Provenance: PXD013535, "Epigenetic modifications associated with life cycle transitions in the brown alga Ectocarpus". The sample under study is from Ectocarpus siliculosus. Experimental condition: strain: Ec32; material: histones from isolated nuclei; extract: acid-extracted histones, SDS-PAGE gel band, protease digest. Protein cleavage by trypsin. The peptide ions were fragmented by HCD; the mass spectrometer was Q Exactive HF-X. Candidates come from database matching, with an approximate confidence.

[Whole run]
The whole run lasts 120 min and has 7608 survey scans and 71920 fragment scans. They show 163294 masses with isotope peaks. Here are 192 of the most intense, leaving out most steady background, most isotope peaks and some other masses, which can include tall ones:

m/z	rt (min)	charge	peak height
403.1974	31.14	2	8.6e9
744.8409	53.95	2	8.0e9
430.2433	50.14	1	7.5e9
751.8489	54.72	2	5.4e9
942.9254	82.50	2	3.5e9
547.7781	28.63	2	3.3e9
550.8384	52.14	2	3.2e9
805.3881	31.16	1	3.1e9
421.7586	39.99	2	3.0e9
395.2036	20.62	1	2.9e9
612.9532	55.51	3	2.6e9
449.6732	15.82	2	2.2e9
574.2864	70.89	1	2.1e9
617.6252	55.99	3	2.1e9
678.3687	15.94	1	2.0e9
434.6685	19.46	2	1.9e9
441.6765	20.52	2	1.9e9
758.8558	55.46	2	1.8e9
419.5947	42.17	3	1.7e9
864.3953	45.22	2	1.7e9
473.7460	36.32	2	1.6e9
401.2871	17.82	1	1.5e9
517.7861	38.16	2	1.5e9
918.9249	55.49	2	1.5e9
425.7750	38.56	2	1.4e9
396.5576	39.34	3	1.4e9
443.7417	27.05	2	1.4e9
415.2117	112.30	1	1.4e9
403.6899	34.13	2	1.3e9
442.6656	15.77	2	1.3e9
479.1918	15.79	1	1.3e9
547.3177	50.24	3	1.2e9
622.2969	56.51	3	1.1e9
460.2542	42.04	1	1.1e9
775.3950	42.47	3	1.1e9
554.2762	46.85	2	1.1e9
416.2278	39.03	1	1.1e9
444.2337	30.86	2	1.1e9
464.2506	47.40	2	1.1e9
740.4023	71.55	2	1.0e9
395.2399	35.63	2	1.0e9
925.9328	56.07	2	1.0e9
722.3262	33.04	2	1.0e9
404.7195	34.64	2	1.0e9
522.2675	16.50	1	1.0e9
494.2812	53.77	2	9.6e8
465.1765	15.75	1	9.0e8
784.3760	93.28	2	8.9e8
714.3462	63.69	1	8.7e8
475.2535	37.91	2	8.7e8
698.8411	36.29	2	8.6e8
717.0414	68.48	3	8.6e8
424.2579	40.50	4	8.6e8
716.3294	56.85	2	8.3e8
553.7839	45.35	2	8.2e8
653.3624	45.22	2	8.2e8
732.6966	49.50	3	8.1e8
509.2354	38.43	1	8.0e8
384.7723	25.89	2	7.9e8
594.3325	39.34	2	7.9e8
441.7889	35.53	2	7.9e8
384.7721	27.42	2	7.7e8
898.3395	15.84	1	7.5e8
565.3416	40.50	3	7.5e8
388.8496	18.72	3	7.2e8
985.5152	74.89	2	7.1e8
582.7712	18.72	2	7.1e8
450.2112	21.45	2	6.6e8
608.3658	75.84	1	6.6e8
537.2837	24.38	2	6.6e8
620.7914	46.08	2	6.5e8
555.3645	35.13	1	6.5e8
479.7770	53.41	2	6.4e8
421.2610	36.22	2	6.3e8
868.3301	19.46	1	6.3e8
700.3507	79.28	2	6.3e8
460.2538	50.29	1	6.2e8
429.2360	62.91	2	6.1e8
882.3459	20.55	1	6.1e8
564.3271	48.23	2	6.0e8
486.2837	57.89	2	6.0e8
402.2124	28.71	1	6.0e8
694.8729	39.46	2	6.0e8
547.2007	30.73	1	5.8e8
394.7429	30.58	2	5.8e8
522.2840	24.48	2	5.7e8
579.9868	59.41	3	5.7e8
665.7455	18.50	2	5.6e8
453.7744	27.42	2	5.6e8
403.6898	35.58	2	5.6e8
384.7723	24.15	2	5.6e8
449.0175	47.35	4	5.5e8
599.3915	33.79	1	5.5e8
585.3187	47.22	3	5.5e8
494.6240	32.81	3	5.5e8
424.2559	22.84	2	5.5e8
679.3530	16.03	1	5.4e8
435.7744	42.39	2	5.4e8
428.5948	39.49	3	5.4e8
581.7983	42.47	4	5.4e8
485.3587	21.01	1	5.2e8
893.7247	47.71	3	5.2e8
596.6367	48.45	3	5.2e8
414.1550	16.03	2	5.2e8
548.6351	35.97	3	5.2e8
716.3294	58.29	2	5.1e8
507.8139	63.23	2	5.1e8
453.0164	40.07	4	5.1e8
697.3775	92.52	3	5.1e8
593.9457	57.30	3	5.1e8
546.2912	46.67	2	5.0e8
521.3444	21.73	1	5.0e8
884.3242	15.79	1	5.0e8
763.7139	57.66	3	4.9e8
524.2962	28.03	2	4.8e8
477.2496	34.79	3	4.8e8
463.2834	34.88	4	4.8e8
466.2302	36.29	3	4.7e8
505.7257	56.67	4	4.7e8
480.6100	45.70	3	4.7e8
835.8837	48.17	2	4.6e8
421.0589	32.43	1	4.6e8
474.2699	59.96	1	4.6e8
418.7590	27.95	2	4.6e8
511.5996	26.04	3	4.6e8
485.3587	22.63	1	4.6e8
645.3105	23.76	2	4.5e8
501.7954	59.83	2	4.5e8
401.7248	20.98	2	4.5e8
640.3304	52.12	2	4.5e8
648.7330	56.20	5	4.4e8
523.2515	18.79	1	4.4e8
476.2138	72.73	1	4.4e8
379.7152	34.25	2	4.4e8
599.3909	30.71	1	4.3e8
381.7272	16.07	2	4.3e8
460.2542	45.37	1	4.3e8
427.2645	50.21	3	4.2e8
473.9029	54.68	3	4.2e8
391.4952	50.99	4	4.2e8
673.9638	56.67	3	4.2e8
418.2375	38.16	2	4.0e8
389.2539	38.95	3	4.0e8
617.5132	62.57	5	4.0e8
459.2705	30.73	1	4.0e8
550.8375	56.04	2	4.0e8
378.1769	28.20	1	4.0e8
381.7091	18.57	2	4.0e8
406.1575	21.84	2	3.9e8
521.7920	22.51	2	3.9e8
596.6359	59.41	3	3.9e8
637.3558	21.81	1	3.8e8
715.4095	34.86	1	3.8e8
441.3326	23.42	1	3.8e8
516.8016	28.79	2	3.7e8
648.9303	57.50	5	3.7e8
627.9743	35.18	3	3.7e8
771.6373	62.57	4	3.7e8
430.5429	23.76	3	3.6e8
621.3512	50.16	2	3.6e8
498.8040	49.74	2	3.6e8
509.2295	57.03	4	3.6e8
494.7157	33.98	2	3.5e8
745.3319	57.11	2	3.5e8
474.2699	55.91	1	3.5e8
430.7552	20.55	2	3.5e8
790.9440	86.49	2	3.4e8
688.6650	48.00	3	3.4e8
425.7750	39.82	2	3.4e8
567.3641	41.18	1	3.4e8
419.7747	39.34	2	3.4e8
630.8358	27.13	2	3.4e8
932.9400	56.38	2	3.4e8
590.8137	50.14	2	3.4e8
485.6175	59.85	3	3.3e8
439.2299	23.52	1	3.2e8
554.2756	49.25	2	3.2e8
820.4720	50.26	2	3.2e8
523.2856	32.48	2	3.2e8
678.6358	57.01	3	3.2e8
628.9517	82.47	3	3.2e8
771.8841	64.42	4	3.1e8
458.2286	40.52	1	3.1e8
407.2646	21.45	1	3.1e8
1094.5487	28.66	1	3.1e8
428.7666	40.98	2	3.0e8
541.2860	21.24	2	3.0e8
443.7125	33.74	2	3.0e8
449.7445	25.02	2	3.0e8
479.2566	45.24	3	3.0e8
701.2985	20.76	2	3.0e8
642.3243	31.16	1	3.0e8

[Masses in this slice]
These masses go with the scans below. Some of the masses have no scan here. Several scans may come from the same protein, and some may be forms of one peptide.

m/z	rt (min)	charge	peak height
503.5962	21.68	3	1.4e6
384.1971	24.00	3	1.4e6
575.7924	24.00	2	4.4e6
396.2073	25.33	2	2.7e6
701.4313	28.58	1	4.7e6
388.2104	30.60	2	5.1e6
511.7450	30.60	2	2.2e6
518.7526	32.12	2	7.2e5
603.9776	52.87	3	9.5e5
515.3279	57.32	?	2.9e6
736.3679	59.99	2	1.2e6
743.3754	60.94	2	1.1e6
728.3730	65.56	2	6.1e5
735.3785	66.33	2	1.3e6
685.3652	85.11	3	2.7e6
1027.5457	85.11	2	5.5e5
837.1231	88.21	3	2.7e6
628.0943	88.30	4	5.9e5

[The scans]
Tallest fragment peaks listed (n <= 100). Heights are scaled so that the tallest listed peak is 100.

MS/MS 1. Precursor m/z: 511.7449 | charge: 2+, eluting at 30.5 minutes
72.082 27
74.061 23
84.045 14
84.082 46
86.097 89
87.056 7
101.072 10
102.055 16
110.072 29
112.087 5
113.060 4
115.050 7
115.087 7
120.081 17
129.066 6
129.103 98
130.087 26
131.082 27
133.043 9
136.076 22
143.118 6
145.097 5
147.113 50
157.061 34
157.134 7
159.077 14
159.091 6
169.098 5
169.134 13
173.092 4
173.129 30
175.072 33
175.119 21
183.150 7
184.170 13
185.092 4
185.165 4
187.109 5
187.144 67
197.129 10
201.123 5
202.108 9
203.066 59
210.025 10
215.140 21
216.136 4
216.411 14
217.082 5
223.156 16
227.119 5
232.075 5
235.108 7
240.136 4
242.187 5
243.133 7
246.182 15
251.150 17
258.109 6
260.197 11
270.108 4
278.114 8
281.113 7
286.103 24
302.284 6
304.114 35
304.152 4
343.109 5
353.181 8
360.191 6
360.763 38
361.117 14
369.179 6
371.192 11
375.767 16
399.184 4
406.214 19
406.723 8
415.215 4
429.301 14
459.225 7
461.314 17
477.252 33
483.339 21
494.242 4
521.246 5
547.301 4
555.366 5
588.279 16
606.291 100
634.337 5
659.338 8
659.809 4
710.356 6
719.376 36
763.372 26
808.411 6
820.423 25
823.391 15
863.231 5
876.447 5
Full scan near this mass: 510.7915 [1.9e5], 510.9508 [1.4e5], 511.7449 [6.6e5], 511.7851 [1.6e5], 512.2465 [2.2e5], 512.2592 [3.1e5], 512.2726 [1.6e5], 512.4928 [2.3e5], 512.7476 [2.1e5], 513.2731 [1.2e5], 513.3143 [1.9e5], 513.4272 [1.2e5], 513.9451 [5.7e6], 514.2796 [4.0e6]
Peaks accounted for:
  147.113 y1 +K
  246.182 y2 +V
  406.214 y3 +C(+57.02)
  477.252 y4 +A
  606.291 y5 +E
  719.376 y6 +I
  360.191 y6++
  820.423 y7 +T
  203.066 b2 +SD
  304.114 b3 +T
  129.103 y1-H2O
  130.087 y1-NH3
  588.279 y5-H2O
  459.225 y8-H2O++
  286.103 b3-H2O
  399.184 b4-H2O
  175.072 a2
  343.109 internal EAC(+57.02)-H2O
  361.117 internal EAC(+57.02)
  72.082 imm(V)
  74.061 imm(T)
  84.045 imm(E-H2O)
  84.082 imm(K-NH3)
  86.097 imm(L/I)
  102.055 imm(E)
  133.043 imm(C(cam))
Best hit: SDTIEAC(+57.02)VK
Probability: 99%
Close rivals: -
Source protein: CBS domain-containing protein (Esi_0327_0031, D7FXG6)

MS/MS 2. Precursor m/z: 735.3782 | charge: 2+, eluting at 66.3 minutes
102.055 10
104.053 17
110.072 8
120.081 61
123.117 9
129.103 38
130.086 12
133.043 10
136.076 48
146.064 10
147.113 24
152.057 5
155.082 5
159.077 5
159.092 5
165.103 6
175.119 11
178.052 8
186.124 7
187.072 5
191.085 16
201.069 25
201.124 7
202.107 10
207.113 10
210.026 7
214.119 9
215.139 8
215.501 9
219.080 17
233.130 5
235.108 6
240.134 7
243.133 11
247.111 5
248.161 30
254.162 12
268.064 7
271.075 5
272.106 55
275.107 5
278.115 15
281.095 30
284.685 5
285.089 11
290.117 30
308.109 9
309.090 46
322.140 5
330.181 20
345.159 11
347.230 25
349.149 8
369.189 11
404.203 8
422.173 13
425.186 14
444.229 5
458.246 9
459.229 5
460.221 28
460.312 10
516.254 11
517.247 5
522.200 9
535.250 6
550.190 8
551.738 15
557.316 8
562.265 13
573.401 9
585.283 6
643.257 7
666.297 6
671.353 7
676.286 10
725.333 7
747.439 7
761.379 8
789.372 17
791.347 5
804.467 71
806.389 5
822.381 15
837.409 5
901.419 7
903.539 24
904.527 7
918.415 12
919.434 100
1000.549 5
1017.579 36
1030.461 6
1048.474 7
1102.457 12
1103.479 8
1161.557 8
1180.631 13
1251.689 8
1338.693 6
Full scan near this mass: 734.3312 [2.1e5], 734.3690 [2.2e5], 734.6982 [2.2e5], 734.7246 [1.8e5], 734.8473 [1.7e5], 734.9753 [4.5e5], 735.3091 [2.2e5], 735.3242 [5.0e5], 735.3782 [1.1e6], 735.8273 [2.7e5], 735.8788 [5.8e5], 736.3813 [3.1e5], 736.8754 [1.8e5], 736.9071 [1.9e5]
Peaks accounted for:
  147.113 y1 +K
  248.161 y2 +T
  347.230 y3 +V
  460.312 y4 +I
  573.401 y5 +L
  747.439 y6 +C(+71.04)
  804.467 y7 +G
  903.539 y8 +V
  1017.579 y9 +N
  1180.631 y10 +Y
  1251.689 y11 +A
  1338.693 y12 +S
  219.080 b2 +MS
  290.117 b3 +A
  666.297 b6 +YNV
  129.103 y1-H2O
  130.086 y1-NH3
  1000.549 y9-NH3
  201.069 b2-H2O
  272.106 b3-H2O
  550.190 b5-NH3
  191.085 a2
  322.140 internal SAY
  345.159 internal GC(+71.04)L
  349.149 internal AYN
  444.229 internal VGC(+71.04)L
  458.246 internal GC(+71.04)LI
  104.053 imm(M)
  136.076 imm(Y)
Best hit: MSAYNVGC(+71.04)LIVTK
Probability: 90%
Close rivals: -
Source protein: CBS domain-containing protein (Esi_0327_0031, D7FXG6)

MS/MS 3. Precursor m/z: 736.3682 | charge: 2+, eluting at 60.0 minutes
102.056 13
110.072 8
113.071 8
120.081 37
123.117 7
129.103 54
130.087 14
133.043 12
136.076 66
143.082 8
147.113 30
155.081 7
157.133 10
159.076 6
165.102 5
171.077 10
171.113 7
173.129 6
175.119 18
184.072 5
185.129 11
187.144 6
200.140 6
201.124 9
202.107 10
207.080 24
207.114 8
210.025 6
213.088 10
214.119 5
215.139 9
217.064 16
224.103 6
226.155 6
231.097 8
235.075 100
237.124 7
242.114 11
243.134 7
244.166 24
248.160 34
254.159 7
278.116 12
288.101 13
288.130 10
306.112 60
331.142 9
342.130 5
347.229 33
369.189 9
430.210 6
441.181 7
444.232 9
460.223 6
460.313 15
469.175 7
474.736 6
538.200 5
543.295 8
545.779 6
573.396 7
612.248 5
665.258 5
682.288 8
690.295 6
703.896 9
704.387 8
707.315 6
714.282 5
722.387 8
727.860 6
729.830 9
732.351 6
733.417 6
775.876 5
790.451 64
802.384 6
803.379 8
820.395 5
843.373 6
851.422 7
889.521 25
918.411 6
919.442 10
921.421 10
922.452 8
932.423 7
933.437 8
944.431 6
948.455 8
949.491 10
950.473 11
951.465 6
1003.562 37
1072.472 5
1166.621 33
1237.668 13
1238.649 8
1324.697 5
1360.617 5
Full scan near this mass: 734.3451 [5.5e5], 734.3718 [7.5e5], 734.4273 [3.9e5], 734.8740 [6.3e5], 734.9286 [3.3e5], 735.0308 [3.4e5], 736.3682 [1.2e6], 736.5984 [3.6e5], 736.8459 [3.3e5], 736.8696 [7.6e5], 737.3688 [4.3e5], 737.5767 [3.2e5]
Compared with scan 2, this peptide measures about 1.98 Da heavier. Recurring here: scan 2's y1, y2, y3, y4 and y5.
Peaks accounted for:
  147.113 y1 +K
  248.160 y2 +T
  347.229 y3 +V
  460.313 y4 +I
  573.396 y5 +L
  790.451 y7 +GC(+57.02)
  889.521 y8 +V
  1003.562 y9 +N
  1166.621 y10 +Y
  1237.668 y11 +A
  1324.697 y12 +S
  235.075 b2 +M(+15.99)S
  306.112 b3 +A
  469.175 b4 +Y
  682.288 b6 +NV
  129.103 y1-H2O
  130.087 y1-NH3
  171.077 b2-CH4SO
  217.064 b2-H2O
  242.114 b3-CH4SO
  288.101 b3-H2O
  665.258 b6-NH3
  207.080 a2
  278.116 a3
  441.181 a4
  727.860 parent-NH3++
  159.076 internal SA
  173.129 internal VT-CO
  201.124 internal VT
  214.119 internal NV
  331.142 internal GC(+57.02)L
  430.210 internal VGC(+57.02)L
  133.043 imm(C(cam))
  136.076 imm(Y)
Best hit: M(+15.99)SAYNVGC(+57.02)LIVTK
Probability: 99%
Close rivals: -
Source protein: CBS domain-containing protein (Esi_0327_0031, D7FXG6)

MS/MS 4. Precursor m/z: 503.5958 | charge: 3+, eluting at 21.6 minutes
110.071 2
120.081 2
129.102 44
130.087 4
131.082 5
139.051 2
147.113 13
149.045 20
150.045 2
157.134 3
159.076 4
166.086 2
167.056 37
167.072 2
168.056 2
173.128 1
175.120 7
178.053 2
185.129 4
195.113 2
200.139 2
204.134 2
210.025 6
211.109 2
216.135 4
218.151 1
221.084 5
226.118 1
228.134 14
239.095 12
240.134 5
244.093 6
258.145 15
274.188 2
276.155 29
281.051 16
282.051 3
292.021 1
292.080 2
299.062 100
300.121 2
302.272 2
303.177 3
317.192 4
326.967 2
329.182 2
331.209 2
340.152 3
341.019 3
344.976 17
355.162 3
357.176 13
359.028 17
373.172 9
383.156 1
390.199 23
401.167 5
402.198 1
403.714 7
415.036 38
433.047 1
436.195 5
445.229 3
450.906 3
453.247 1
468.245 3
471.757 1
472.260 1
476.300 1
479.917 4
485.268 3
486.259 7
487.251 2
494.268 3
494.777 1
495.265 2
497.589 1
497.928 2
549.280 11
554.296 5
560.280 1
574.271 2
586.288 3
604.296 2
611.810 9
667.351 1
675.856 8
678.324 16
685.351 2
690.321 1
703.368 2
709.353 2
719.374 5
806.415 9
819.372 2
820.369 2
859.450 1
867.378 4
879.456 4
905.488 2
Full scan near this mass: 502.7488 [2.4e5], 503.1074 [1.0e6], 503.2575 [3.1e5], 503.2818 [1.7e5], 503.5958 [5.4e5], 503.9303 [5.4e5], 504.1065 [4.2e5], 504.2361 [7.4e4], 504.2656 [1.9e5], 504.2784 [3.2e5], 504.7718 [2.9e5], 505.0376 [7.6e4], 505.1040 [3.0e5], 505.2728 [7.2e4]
Peaks accounted for:
  175.120 y1 +R
  436.195 y3 +C(+57.02)T
  549.280 y4 +I
  678.324 y5 +E
  806.415 y6 +K
  403.714 y6++
  905.488 y7 +V
  453.247 y7++
  554.296 y9++ +TT
  611.810 y10++ +D
  675.856 y11++ +K
  450.906 y11+++
  719.374 y12++ +S
  479.917 y12+++
  159.076 b2 +AS
  402.198 b4 +KD
  604.296 b6 +TT
  703.368 b7 +V
  586.288 b6-H2O
  685.351 b7-H2O
  131.082 a2
  497.589 parent-H2O+++
  497.928 parent-H2O+++ isotope
Best hit: ASKDTTVKEIC(+57.02)TR
Probability: 99%
Close rivals: -
Source protein: CBS domain-containing protein (Esi_0327_0031, D7FXG6)

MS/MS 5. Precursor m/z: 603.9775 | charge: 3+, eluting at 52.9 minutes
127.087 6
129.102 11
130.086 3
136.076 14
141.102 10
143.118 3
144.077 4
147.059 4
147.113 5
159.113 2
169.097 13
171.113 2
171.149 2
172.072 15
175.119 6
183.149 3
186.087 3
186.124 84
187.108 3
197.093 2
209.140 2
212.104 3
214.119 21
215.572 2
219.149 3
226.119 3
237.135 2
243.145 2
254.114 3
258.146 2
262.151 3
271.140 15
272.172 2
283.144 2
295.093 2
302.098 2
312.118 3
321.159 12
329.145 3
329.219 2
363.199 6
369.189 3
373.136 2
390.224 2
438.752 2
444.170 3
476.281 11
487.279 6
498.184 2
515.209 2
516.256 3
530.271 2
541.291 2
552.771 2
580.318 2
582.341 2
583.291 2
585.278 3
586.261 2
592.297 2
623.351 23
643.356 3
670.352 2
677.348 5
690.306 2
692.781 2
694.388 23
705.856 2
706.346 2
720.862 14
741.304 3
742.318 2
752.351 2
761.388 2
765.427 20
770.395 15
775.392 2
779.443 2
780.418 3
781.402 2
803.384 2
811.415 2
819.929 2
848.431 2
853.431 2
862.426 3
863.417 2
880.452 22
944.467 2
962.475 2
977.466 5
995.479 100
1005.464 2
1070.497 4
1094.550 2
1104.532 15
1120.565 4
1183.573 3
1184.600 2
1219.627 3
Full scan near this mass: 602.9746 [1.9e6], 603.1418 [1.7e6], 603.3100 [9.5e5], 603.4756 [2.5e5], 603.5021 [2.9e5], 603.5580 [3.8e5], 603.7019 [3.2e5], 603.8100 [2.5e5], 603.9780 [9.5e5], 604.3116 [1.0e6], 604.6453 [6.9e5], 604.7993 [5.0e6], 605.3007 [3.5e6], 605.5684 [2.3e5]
Peaks accounted for:
  147.113 y1 +K
  1070.497 y8
  1183.573 y9 +I
  592.297 y9++
  677.348 y11++ +GI
  720.862 y12++ +S
  770.395 y13++ +V
  819.929 y14++ +V
  172.072 b2 +NG
  271.140 b3 +V
  129.102 y1-H2O
  130.086 y1-NH3
  583.291 y9-H2O++
  761.388 y13-H2O++
  811.415 y14-NH3++
  254.114 b3-NH3
  144.077 a2
  243.145 a3
  136.076 imm(Y)
Best hit: NGVVSGIISER(+14.02)DYVC(+57.02)K
Probability: 90%
Close rivals: NGVVSGIISERDYVC(+57.02)K(+14.02) - 5%
Source protein: CBS domain-containing protein (Esi_0327_0031, D7FXG6)

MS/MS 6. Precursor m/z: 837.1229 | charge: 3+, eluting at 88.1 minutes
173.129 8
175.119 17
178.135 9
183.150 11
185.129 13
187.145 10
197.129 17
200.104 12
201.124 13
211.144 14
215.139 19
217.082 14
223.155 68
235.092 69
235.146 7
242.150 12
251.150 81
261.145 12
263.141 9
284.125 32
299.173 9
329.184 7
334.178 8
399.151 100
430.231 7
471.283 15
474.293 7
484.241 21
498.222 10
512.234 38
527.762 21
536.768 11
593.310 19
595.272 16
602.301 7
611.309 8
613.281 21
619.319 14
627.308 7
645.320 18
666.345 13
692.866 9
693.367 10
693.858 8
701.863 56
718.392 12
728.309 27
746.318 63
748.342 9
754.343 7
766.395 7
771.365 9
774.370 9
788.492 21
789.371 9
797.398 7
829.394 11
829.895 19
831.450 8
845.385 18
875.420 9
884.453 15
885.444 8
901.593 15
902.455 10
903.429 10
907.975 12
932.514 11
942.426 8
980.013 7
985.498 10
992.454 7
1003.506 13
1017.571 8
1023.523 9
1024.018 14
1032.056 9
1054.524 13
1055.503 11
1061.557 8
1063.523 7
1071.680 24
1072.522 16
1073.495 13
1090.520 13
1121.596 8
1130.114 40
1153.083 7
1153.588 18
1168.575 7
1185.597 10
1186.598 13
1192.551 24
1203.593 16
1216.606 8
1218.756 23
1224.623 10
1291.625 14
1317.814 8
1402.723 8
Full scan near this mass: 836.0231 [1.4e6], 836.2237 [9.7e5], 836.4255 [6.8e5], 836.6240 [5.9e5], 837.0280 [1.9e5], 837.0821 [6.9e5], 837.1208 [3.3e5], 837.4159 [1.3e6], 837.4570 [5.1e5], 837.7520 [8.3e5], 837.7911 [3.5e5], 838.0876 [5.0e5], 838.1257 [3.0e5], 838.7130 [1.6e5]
Peaks accounted for:
  474.293 y4
  788.492 y7 +SVK
  1071.680 y10 +GLI
  1218.756 y11 +F
  1317.814 y12 +V
  1032.056 y19++
  1130.114 y21++ +PV
  251.150 b2 +HL
  1063.523 b10
  1192.551 b11 +E
  1291.625 b12 +V
  1121.596 y21-NH3++
  223.155 a2
  831.450 parent-NH3+++
  430.231 internal SVKD
Best hit: HLPVIDDDTGEVFGLISVKDLVK
Probability: 90%
Close rivals: -
Source protein: CBS domain-containing protein (Esi_0327_0031, D7FXG6)

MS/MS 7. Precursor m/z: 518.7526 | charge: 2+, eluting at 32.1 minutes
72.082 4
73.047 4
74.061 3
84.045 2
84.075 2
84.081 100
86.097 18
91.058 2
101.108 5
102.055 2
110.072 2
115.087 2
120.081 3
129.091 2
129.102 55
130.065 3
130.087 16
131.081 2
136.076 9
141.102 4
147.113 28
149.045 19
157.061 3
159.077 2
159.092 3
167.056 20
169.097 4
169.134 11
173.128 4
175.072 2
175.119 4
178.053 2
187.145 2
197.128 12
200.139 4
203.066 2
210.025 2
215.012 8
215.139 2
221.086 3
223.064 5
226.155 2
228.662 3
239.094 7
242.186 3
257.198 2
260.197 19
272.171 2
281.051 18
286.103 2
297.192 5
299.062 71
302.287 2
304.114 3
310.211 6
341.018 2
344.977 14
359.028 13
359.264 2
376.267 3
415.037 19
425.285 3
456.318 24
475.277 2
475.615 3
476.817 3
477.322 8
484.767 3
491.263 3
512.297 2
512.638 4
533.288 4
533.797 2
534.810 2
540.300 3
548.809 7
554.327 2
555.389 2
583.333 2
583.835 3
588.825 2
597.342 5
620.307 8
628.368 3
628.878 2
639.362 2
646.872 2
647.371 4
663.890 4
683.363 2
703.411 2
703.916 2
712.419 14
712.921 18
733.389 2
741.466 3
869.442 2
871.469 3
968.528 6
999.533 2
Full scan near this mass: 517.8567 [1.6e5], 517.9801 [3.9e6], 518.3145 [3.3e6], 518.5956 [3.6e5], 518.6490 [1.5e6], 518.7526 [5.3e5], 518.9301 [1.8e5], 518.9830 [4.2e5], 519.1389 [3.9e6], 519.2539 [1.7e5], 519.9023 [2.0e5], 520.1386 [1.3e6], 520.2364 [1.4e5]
Peaks accounted for:
  147.113 y1 +K
  491.263 y4 +AC(+71.04)V
  620.307 y5 +E
  733.389 y6 +I
  203.066 b2 +SD
  304.114 b3 +T
  129.102 y1-H2O
  130.087 y1-NH3
  286.103 b3-H2O
  175.072 a2
  72.082 imm(V)
  74.061 imm(T)
  84.045 imm(E-H2O)
  84.081 imm(K-NH3)
  86.097 imm(L/I)
  101.108 imm(K)
  102.055 imm(E)
Best hit: SDTIEAC(+71.04)VK
Probability: 40%
Close rivals: -
Source protein: CBS domain-containing protein (Esi_0327_0031, D7FXG6), if the peptide is right

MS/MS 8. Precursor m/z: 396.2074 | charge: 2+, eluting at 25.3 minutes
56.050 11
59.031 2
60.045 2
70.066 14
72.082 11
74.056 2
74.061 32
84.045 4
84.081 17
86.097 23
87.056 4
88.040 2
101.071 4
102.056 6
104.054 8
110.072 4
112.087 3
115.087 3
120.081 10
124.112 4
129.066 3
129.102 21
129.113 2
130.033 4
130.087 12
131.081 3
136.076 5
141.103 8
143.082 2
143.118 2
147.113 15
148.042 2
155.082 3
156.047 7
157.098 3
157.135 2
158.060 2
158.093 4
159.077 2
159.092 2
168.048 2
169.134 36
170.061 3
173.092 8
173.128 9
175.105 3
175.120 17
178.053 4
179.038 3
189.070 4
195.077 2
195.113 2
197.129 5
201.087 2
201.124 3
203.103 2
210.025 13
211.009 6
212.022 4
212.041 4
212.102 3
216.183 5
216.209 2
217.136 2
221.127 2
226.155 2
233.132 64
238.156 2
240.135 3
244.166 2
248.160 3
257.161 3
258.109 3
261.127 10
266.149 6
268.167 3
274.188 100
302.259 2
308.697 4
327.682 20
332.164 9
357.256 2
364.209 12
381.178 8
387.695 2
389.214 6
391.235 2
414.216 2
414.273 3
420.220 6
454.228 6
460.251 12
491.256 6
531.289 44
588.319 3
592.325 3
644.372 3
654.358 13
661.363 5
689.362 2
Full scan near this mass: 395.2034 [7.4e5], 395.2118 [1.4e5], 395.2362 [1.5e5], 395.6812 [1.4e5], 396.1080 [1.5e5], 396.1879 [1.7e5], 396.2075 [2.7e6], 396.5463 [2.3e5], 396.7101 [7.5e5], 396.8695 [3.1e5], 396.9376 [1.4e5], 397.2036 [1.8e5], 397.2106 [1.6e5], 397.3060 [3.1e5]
Peaks accounted for:
  175.120 y1 +R
  274.188 y2 +V
  389.214 y3 +D
  460.251 y4 +A
  531.289 y5 +A
  266.149 y5++
  644.372 y6 +I
  261.127 b2 +M(+15.99)I
  332.164 b3 +A
  158.093 y1-NH3
  257.161 y2-NH3
  197.129 b2-CH4SO
  268.167 b3-CH4SO
  454.228 b5-CH4SO
  233.132 a2
  364.209 parent-CH4SO++
  387.695 parent-NH3++
  115.087 internal AA-CO
  143.082 internal AA
  258.109 internal AAD
  72.082 imm(V)
  86.097 imm(L/I)
  88.040 imm(D)
  104.054 imm(M)
  112.087 imm(R-NH3)
  129.113 imm(R)
Best hit: M(+15.99)IAADVR
Probability: 99%
Close rivals: -
Source protein: CBS domain-containing protein (Esi_0327_0031, D7FXG6)

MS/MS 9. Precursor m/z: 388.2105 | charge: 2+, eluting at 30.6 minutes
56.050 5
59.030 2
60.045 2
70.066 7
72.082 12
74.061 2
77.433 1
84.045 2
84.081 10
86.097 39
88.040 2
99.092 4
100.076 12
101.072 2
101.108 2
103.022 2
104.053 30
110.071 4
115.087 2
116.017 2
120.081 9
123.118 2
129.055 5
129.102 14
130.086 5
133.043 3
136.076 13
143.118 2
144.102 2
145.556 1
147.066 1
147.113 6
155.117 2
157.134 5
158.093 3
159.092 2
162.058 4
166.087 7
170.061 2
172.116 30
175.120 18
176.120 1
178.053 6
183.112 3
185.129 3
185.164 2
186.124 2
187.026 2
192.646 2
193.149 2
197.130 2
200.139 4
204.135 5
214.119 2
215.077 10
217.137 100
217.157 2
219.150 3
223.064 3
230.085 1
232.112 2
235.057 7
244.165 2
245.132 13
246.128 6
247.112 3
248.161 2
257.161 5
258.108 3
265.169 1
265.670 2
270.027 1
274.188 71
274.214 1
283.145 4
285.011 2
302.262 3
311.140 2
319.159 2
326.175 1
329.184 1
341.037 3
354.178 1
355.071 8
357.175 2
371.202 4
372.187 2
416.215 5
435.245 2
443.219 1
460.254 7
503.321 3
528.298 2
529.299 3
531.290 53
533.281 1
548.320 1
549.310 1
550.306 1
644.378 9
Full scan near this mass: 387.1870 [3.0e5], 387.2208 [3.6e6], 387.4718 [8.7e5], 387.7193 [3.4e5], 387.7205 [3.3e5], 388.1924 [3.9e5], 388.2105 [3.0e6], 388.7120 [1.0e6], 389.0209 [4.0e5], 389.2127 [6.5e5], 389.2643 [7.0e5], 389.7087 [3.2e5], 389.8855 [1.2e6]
Relative to scan 8, the neutral mass is about 15.99 Da lighter. Shared peaks include that scan's y1, y2, y4, y5 and y6. Moved by the same mass: scan 8's b2 to 245.132.
Peaks accounted for:
  175.120 y1 +R
  274.188 y2 +V
  460.254 y4 +AD
  531.290 y5 +A
  644.378 y6 +I
  245.132 b2 +MI
  158.093 y1-NH3
  257.161 y2-NH3
  371.202 y3-H2O
  372.187 y3-NH3
  217.137 a2
  157.134 internal IA-CO
  185.129 internal IA
  258.108 internal AAD
  357.175 internal AADV
  72.082 imm(V)
  86.097 imm(L/I)
  88.040 imm(D)
  104.053 imm(M)
Best hit: MIAADVR
Probability: 90%
Close rivals: -
Source protein: CBS domain-containing protein (Esi_0327_0031, D7FXG6)

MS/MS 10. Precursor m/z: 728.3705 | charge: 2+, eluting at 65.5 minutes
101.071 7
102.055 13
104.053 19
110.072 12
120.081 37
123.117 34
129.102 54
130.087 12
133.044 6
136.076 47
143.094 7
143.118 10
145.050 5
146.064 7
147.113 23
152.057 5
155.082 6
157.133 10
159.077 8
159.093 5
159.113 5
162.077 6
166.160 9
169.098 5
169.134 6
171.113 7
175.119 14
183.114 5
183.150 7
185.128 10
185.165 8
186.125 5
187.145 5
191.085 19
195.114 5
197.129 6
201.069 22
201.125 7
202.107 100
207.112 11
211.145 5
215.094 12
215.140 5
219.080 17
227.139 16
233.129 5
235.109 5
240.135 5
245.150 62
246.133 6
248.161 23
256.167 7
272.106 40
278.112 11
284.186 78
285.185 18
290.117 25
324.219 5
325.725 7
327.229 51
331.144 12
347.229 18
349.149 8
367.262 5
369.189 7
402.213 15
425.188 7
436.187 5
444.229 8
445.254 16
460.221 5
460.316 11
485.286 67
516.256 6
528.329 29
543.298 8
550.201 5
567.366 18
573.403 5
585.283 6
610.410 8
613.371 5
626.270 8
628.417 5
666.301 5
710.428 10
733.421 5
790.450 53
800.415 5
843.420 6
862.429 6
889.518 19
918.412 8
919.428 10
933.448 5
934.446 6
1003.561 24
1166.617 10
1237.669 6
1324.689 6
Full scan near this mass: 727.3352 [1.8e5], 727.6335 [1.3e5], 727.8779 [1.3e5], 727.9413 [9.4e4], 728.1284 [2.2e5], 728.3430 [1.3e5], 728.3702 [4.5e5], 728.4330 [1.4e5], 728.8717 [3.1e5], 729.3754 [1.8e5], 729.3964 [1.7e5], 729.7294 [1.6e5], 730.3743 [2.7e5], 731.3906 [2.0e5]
Relative to scan 2, the neutral mass is about 14.02 Da lighter. The peaks in common include that scan's b2, b3, b6, y1, y2, y3, y4 and y5. Shifted by that mass: scan 2's y6 to 733.421, y7 to 790.450, y8 to 889.518, y9 to 1003.561, y10 to 1166.617.
Peaks accounted for:
  147.113 y1 +K
  248.161 y2 +T
  347.229 y3 +V
  460.316 y4 +I
  573.403 y5 +L
  733.421 y6 +C(+57.02)
  790.450 y7 +G
  889.518 y8 +V
  445.254 y8++
  1003.561 y9 +N
  1166.617 y10 +Y
  1237.669 y11 +A
  1324.689 y12 +S
  219.080 b2 +MS
  290.117 b3 +A
  666.301 b6 +YNV
  129.102 y1-H2O
  130.087 y1-NH3
  201.069 b2-H2O
  272.106 b3-H2O
  550.201 b5-NH3
  191.085 a2
  331.144 internal GC(+57.02)L
  349.149 internal AYN
  436.187 internal SAYN
  444.229 internal GC(+57.02)LI
  104.053 imm(M)
  133.044 imm(C(cam))
  136.076 imm(Y)
Best hit: MSAYNVGC(+57.02)LIVTK
Probability: 99%
Close rivals: -
Source protein: CBS domain-containing protein (Esi_0327_0031, D7FXG6)

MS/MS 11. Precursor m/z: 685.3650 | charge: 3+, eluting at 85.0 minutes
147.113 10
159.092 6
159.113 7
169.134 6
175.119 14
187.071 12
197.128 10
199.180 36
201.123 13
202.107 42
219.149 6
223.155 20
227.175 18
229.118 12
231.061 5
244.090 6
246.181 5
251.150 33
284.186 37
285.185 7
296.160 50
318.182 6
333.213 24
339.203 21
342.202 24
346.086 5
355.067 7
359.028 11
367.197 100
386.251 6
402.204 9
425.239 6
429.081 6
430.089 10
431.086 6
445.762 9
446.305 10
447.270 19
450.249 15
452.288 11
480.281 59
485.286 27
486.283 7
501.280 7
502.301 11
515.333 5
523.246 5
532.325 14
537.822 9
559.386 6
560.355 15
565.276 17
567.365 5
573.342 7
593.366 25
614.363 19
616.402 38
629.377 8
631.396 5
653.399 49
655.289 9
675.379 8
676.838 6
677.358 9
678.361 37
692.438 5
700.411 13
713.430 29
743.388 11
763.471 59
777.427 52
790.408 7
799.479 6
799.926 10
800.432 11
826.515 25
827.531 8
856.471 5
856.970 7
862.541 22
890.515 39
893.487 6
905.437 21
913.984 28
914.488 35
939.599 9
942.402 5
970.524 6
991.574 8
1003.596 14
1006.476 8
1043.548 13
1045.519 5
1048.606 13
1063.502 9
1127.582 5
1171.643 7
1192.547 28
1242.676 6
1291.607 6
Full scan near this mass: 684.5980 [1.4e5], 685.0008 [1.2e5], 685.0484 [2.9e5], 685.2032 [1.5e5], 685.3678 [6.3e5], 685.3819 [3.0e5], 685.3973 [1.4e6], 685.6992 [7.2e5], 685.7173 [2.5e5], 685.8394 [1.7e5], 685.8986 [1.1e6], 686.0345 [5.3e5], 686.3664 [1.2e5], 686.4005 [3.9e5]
Against scan 6, this peptide measures about 455.27 Da lighter. The peaks in common include that scan's b2, b10, b11 and b12. Shifted by that mass: scan 6's y7 to 333.213 (y3 here), y10 to 616.402 (y6 here), y11 to 763.471 (y7 here), y12 to 862.541 (y8 here).
Peaks accounted for:
  147.113 y1 +K
  246.181 y2 +V
  333.213 y3 +S
  559.386 y5 +LI
  616.402 y6 +G
  763.471 y7 +F
  862.541 y8 +V
  991.574 y9 +E
  1048.606 y10 +G
  251.150 b2 +HL
  447.270 b4 +PV
  560.355 b5 +I
  675.379 b6 +D
  790.408 b7 +D
  905.437 b8 +D
  1006.476 b9 +T
  1063.502 b10 +G
  1192.547 b11 +E
  1291.607 b12 +V
  523.246 b10-H2O++
  223.155 a2
  318.182 internal FGL
  346.086 internal DDD
  425.239 internal PVID
  655.289 internal PVIDDD
Best hit: HLPVIDDDTGEVFGLISVK
Probability: 99%
Close rivals: -
Source protein: CBS domain-containing protein (Esi_0327_0031, D7FXG6)
Looks chimeric with: LLDIIDQAKEDVANINLR, 3+, precursor 685.05. Ions: y1 175.119, b2 227.175, b3 342.202, y4 515.333, y6 700.411, y7 799.479, y9 1043.548, y10 1171.643, y11 1242.676

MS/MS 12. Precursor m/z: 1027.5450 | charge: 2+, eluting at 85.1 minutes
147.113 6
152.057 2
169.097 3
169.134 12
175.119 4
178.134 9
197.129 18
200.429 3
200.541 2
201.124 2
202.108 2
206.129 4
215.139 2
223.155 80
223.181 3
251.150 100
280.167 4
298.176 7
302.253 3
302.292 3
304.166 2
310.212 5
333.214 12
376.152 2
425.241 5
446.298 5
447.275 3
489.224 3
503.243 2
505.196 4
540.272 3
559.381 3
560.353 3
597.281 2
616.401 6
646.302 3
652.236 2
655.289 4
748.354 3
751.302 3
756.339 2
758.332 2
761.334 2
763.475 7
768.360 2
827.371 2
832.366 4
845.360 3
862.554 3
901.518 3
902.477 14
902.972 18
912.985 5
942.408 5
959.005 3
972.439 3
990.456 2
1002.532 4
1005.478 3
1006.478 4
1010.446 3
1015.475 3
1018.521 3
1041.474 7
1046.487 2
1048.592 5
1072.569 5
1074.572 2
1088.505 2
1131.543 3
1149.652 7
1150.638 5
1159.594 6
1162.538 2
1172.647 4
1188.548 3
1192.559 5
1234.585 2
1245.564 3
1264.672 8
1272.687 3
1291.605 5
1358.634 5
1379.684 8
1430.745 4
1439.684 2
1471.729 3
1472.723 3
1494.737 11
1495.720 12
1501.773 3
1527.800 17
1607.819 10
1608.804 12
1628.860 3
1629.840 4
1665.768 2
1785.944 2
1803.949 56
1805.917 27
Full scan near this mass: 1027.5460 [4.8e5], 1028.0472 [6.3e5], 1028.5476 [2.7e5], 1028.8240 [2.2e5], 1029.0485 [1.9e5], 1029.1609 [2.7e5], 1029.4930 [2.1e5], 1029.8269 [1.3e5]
Same neutral mass as scan 11, in a different charge state and at about the same time. Recurring here: scan 11's b12, y1, y3, y5, y6, y7, y8 and y10.
Peaks accounted for:
  147.113 y1 +K
  333.214 y3 +SV
  446.298 y4 +I
  559.381 y5 +L
  616.401 y6 +G
  763.475 y7 +F
  862.554 y8 +V
  1048.592 y10 +GE
  1149.652 y11 +T
  1264.672 y12 +D
  1379.684 y13 +D
  1494.737 y14 +D
  1607.819 y15 +I
  1803.949 y17 +PV
  902.477 y17++
  959.005 y18++ +L
  251.150 b2 +HL
  447.275 b4 +PV
  560.353 b5 +I
  1006.478 b9
  1192.559 b11 +GE
  1291.605 b12 +V
  646.302 b12++
  1495.720 b14 +FG
  748.354 b14++
  1608.804 b15 +L
  1785.944 y17-H2O
  223.155 a2
  1018.521 parent-H2O++
  169.134 internal PV-CO
  197.129 internal PV
  201.124 internal IS
  304.166 internal VFG
  310.212 internal LPV
  425.241 internal PVID
  655.289 internal PVIDDD
  902.972 y17++ isotope
Best hit: HLPVIDDDTGEVFGLISVK
Probability: 99%
Close rivals: -
Source protein: CBS domain-containing protein (Esi_0327_0031, D7FXG6)

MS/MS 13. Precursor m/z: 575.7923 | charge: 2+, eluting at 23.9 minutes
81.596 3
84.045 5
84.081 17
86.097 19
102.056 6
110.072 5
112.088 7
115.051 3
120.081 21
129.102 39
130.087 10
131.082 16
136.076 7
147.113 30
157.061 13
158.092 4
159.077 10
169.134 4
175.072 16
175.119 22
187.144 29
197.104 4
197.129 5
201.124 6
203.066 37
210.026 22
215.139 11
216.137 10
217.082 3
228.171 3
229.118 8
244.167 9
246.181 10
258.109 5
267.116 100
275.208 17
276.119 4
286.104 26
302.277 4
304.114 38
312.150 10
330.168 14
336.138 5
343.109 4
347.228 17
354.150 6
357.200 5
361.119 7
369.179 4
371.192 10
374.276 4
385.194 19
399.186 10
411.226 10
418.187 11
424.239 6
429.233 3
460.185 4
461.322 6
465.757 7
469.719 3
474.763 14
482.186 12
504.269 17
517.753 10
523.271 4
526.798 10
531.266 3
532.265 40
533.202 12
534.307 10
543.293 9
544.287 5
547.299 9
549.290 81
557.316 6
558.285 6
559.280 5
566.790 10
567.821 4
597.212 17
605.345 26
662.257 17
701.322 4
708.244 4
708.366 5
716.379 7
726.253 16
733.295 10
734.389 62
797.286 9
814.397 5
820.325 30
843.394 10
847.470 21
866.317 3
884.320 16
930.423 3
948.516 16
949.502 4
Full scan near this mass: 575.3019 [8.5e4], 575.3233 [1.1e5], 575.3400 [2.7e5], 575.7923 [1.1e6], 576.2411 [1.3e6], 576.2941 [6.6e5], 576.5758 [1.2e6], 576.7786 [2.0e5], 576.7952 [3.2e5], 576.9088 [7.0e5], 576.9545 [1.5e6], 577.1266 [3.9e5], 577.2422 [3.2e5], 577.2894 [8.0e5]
Compared with scan 1, the neutral mass is about 128.09 Da heavier. The peaks in common include scan 1's b2, b3 and y1. Shifted by that mass: scan 1's y2 to 374.276 (y3 here), y3 to 534.307 (y4 here), y4 to 605.345 (y5 here), y5 to 734.389 (y6 here), y6 to 847.470 (y7 here).
Peaks accounted for:
  147.113 y1 +K
  275.208 y2 +K
  374.276 y3 +V
  534.307 y4 +C(+57.02)
  605.345 y5 +A
  734.389 y6 +E
  847.470 y7 +I
  424.239 y7++
  948.516 y8 +T
  474.763 y8++
  203.066 b2 +SD
  304.114 b3 +T
  129.102 y1-H2O
  130.087 y1-NH3
  716.379 y6-H2O
  465.757 y8-H2O++
  523.271 y9-H2O++
  286.104 b3-H2O
  399.186 b4-H2O
  175.072 a2
  276.119 a3
  566.790 parent-H2O++
  330.168 internal DTI
  343.109 internal EAC(+57.02)-H2O
  361.119 internal EAC(+57.02)
  460.185 internal EAC(+57.02)V
  84.045 imm(E-H2O)
  84.081 imm(K-NH3)
  86.097 imm(L/I)
  102.056 imm(E)
Best hit: SDTIEAC(+57.02)VKK
Probability: 99%
Close rivals: -
Source protein: CBS domain-containing protein (Esi_0327_0031, D7FXG6)

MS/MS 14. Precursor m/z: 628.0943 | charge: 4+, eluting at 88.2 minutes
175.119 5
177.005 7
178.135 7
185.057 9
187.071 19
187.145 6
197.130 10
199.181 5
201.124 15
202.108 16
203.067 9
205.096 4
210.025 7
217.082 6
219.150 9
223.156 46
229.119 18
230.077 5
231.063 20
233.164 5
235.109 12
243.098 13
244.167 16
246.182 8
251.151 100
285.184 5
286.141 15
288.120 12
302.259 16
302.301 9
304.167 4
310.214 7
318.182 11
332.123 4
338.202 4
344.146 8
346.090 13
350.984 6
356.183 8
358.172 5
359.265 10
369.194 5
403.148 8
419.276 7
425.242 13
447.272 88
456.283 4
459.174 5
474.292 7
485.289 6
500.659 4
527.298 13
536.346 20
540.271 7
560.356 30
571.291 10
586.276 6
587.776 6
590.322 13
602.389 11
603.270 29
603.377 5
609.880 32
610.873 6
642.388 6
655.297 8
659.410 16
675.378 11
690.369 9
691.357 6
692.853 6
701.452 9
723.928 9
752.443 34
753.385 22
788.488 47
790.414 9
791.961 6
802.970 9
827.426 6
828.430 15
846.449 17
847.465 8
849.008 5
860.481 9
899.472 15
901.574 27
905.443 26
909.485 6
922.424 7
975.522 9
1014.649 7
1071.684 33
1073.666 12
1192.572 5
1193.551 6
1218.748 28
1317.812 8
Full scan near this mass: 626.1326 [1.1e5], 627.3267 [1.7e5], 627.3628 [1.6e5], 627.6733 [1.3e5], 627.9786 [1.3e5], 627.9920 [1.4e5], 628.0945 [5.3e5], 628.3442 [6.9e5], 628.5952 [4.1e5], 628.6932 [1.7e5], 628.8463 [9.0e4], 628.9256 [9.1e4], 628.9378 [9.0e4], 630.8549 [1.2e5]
Same neutral mass as scan 6, at another charge and at about the same time. The peaks in common include scan 6's b2, y4, y7, y10, y11 and y12.
Peaks accounted for:
  246.182 y2 +VK
  359.265 y3 +L
  474.292 y4 +D
  602.389 y5 +K
  701.452 y6 +V
  788.488 y7 +S
  901.574 y8 +I
  1014.649 y9 +L
  1071.684 y10 +G
  536.346 y10++
  1218.748 y11 +F
  609.880 y11++
  1317.812 y12 +V
  659.410 y12++
  723.928 y13++ +E
  752.443 y14++ +G
  802.970 y15++ +T
  860.481 y16++ +D
  975.522 y18++ +DD
  251.151 b2 +HL
  447.272 b4 +PV
  560.356 b5 +I
  675.378 b6 +D
  790.414 b7 +D
  905.443 b8 +D
  456.283 y4-H2O
  909.485 y17-NH3++
  587.776 b11-H2O++
  223.156 a2
  419.276 a4
  187.071 internal GE
  197.130 internal PV
  201.124 internal IS
  203.067 internal DD-CO
  205.096 internal FG
  217.082 internal DT
  229.119 internal ID
  231.063 internal DD
  286.141 internal GEV
  288.120 internal TGE
  304.167 internal VFG
  310.214 internal LPV
  318.182 internal FGL
  344.146 internal IDD
  346.090 internal DDD
  403.148 internal DTGE
  425.242 internal PVID
  459.174 internal IDDD
  540.271 internal PVIDD
  655.297 internal PVIDDD
Best hit: HLPVIDDDTGEVFGLISVKDLVK
Probability: 99%
Close rivals: -
Source protein: CBS domain-containing protein (Esi_0327_0031, D7FXG6)

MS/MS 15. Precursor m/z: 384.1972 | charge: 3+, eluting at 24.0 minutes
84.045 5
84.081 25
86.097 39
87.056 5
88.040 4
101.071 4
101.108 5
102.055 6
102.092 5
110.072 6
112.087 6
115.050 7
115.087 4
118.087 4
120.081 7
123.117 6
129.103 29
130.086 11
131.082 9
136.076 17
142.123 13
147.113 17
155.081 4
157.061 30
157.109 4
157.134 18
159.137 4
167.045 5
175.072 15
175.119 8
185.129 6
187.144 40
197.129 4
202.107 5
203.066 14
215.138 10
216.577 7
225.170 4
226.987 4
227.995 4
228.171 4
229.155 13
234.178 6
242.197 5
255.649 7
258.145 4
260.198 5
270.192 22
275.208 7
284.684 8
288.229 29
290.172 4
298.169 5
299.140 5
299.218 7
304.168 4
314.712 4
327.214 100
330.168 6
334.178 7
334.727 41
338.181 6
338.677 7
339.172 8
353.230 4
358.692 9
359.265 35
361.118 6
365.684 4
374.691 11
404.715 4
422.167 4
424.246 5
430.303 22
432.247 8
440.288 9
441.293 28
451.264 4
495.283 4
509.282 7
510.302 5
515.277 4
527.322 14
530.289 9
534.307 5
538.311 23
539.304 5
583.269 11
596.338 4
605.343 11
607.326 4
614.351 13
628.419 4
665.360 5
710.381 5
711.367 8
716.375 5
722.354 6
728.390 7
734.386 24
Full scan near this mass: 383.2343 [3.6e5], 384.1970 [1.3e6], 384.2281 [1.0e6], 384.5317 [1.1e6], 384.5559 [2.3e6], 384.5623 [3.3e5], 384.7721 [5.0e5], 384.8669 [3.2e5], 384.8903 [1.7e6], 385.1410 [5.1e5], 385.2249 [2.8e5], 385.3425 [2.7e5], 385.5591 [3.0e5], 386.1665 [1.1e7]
The same neutral mass as scan 13, at another charge and at about the same time. The peaks in common include scan 13's b2, y1, y2, y4, y5 and y6.
Peaks accounted for:
  147.113 y1 +K
  275.208 y2 +K
  534.307 y4 +C(+57.02)V
  605.343 y5 +A
  734.386 y6 +E
  203.066 b2 +SD
  129.103 y1-H2O
  130.086 y1-NH3
  716.375 y6-H2O
  358.692 y6-H2O++
  175.072 a2
  84.045 imm(E-H2O)
  84.081 imm(K-NH3)
  86.097 imm(L/I)
  88.040 imm(D)
  101.108 imm(K)
  102.055 imm(E)
Best hit: SDTIEAC(+57.02)VKK
Probability: 99%
Close rivals: -
Source protein: CBS domain-containing protein (Esi_0327_0031, D7FXG6)

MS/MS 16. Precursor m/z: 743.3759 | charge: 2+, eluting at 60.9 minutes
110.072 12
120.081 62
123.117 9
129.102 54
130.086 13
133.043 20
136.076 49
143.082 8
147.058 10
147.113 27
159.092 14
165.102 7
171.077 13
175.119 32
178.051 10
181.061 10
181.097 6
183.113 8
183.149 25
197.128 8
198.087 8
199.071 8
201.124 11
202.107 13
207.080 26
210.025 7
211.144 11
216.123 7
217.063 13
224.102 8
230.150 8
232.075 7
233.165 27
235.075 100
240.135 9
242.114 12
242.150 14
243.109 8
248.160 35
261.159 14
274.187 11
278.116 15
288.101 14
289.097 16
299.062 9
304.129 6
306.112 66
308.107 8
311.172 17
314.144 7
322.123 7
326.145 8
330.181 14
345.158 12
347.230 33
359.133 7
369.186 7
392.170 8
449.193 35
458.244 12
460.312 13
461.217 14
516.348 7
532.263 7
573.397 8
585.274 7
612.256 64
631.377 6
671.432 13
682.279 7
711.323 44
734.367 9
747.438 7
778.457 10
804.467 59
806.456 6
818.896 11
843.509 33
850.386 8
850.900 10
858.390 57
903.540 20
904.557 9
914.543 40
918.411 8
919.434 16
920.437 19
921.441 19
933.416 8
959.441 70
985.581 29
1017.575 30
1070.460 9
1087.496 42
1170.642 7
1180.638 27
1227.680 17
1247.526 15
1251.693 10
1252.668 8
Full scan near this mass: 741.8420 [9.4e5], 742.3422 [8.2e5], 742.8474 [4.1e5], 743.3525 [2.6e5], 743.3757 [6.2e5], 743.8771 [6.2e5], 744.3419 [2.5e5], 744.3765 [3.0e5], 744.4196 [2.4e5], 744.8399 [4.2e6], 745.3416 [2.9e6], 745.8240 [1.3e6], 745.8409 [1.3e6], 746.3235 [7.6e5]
Against scan 3, this peptide measures about 14.02 Da heavier. The peaks in common include scan 3's b2, b3, b6, y1, y2, y3, y4 and y5. Shifted by that mass: scan 3's y7 to 804.467, y8 to 903.540, y9 to 1017.575, y10 to 1180.638.
Peaks accounted for:
  147.113 y1 +K
  248.160 y2 +T
  347.230 y3 +V
  460.312 y4 +I
  573.397 y5 +L
  747.438 y6 +C(+71.04)
  804.467 y7 +G
  903.540 y8 +V
  1017.575 y9 +N
  1180.638 y10 +Y
  235.075 b2 +M(+15.99)S
  306.112 b3 +A
  682.279 b6 +YNV
  129.102 y1-H2O
  130.086 y1-NH3
  230.150 y2-H2O
  171.077 b2-CH4SO
  217.063 b2-H2O
  242.114 b3-CH4SO
  288.101 b3-H2O
  207.080 a2
  278.116 a3
  734.367 parent-H2O++
  345.158 internal GC(+71.04)L
  458.244 internal GC(+71.04)LI
  136.076 imm(Y)
Best hit: M(+15.99)SAYNVGC(+71.04)LIVTK
Probability: 90%
Close rivals: -
Source protein: CBS domain-containing protein (Esi_0327_0031, D7FXG6)

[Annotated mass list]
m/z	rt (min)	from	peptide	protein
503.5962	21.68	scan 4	ASKDTTVKEIC(+57.02)TR	CBS domain-containing protein (D7FXG6)
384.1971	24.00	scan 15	SDTIEAC(+57.02)VKK	CBS domain-containing protein (D7FXG6)
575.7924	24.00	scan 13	SDTIEAC(+57.02)VKK	CBS domain-containing protein (D7FXG6)
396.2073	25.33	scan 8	M(+15.99)IAADVR	CBS domain-containing protein (D7FXG6)
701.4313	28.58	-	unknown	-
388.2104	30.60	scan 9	MIAADVR	CBS domain-containing protein (D7FXG6)
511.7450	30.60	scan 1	SDTIEAC(+57.02)VK	CBS domain-containing protein (D7FXG6)
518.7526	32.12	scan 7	SDTIEAC(+71.04)VK (only a guess)	CBS domain-containing protein (D7FXG6), if the peptide is right
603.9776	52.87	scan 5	NGVVSGIISER(+14.02)DYVC(+57.02)K (site uncertain)	CBS domain-containing protein (D7FXG6)
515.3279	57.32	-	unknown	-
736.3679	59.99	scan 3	M(+15.99)SAYNVGC(+57.02)LIVTK	CBS domain-containing protein (D7FXG6)
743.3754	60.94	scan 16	M(+15.99)SAYNVGC(+71.04)LIVTK	CBS domain-containing protein (D7FXG6)
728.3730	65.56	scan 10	MSAYNVGC(+57.02)LIVTK	CBS domain-containing protein (D7FXG6)
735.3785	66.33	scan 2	MSAYNVGC(+71.04)LIVTK	CBS domain-containing protein (D7FXG6)
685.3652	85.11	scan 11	HLPVIDDDTGEVFGLISVK	CBS domain-containing protein (D7FXG6)
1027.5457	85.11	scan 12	HLPVIDDDTGEVFGLISVK	CBS domain-containing protein (D7FXG6)
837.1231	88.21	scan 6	HLPVIDDDTGEVFGLISVKDLVK	CBS domain-containing protein (D7FXG6)
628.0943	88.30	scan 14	HLPVIDDDTGEVFGLISVKDLVK	CBS domain-containing protein (D7FXG6)

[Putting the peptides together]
- Scans 1, 2, 3, 4, 5, 6, 8, 9, 10, 11, 12, 13, 14, 15 and 16: 8 peptides of CBS domain-containing protein (Esi_0327_0031, D7FXG6). These scans cover residues 1-29, 36-48 and 58-97 of its 118 residues. Scan 7 may belong here too.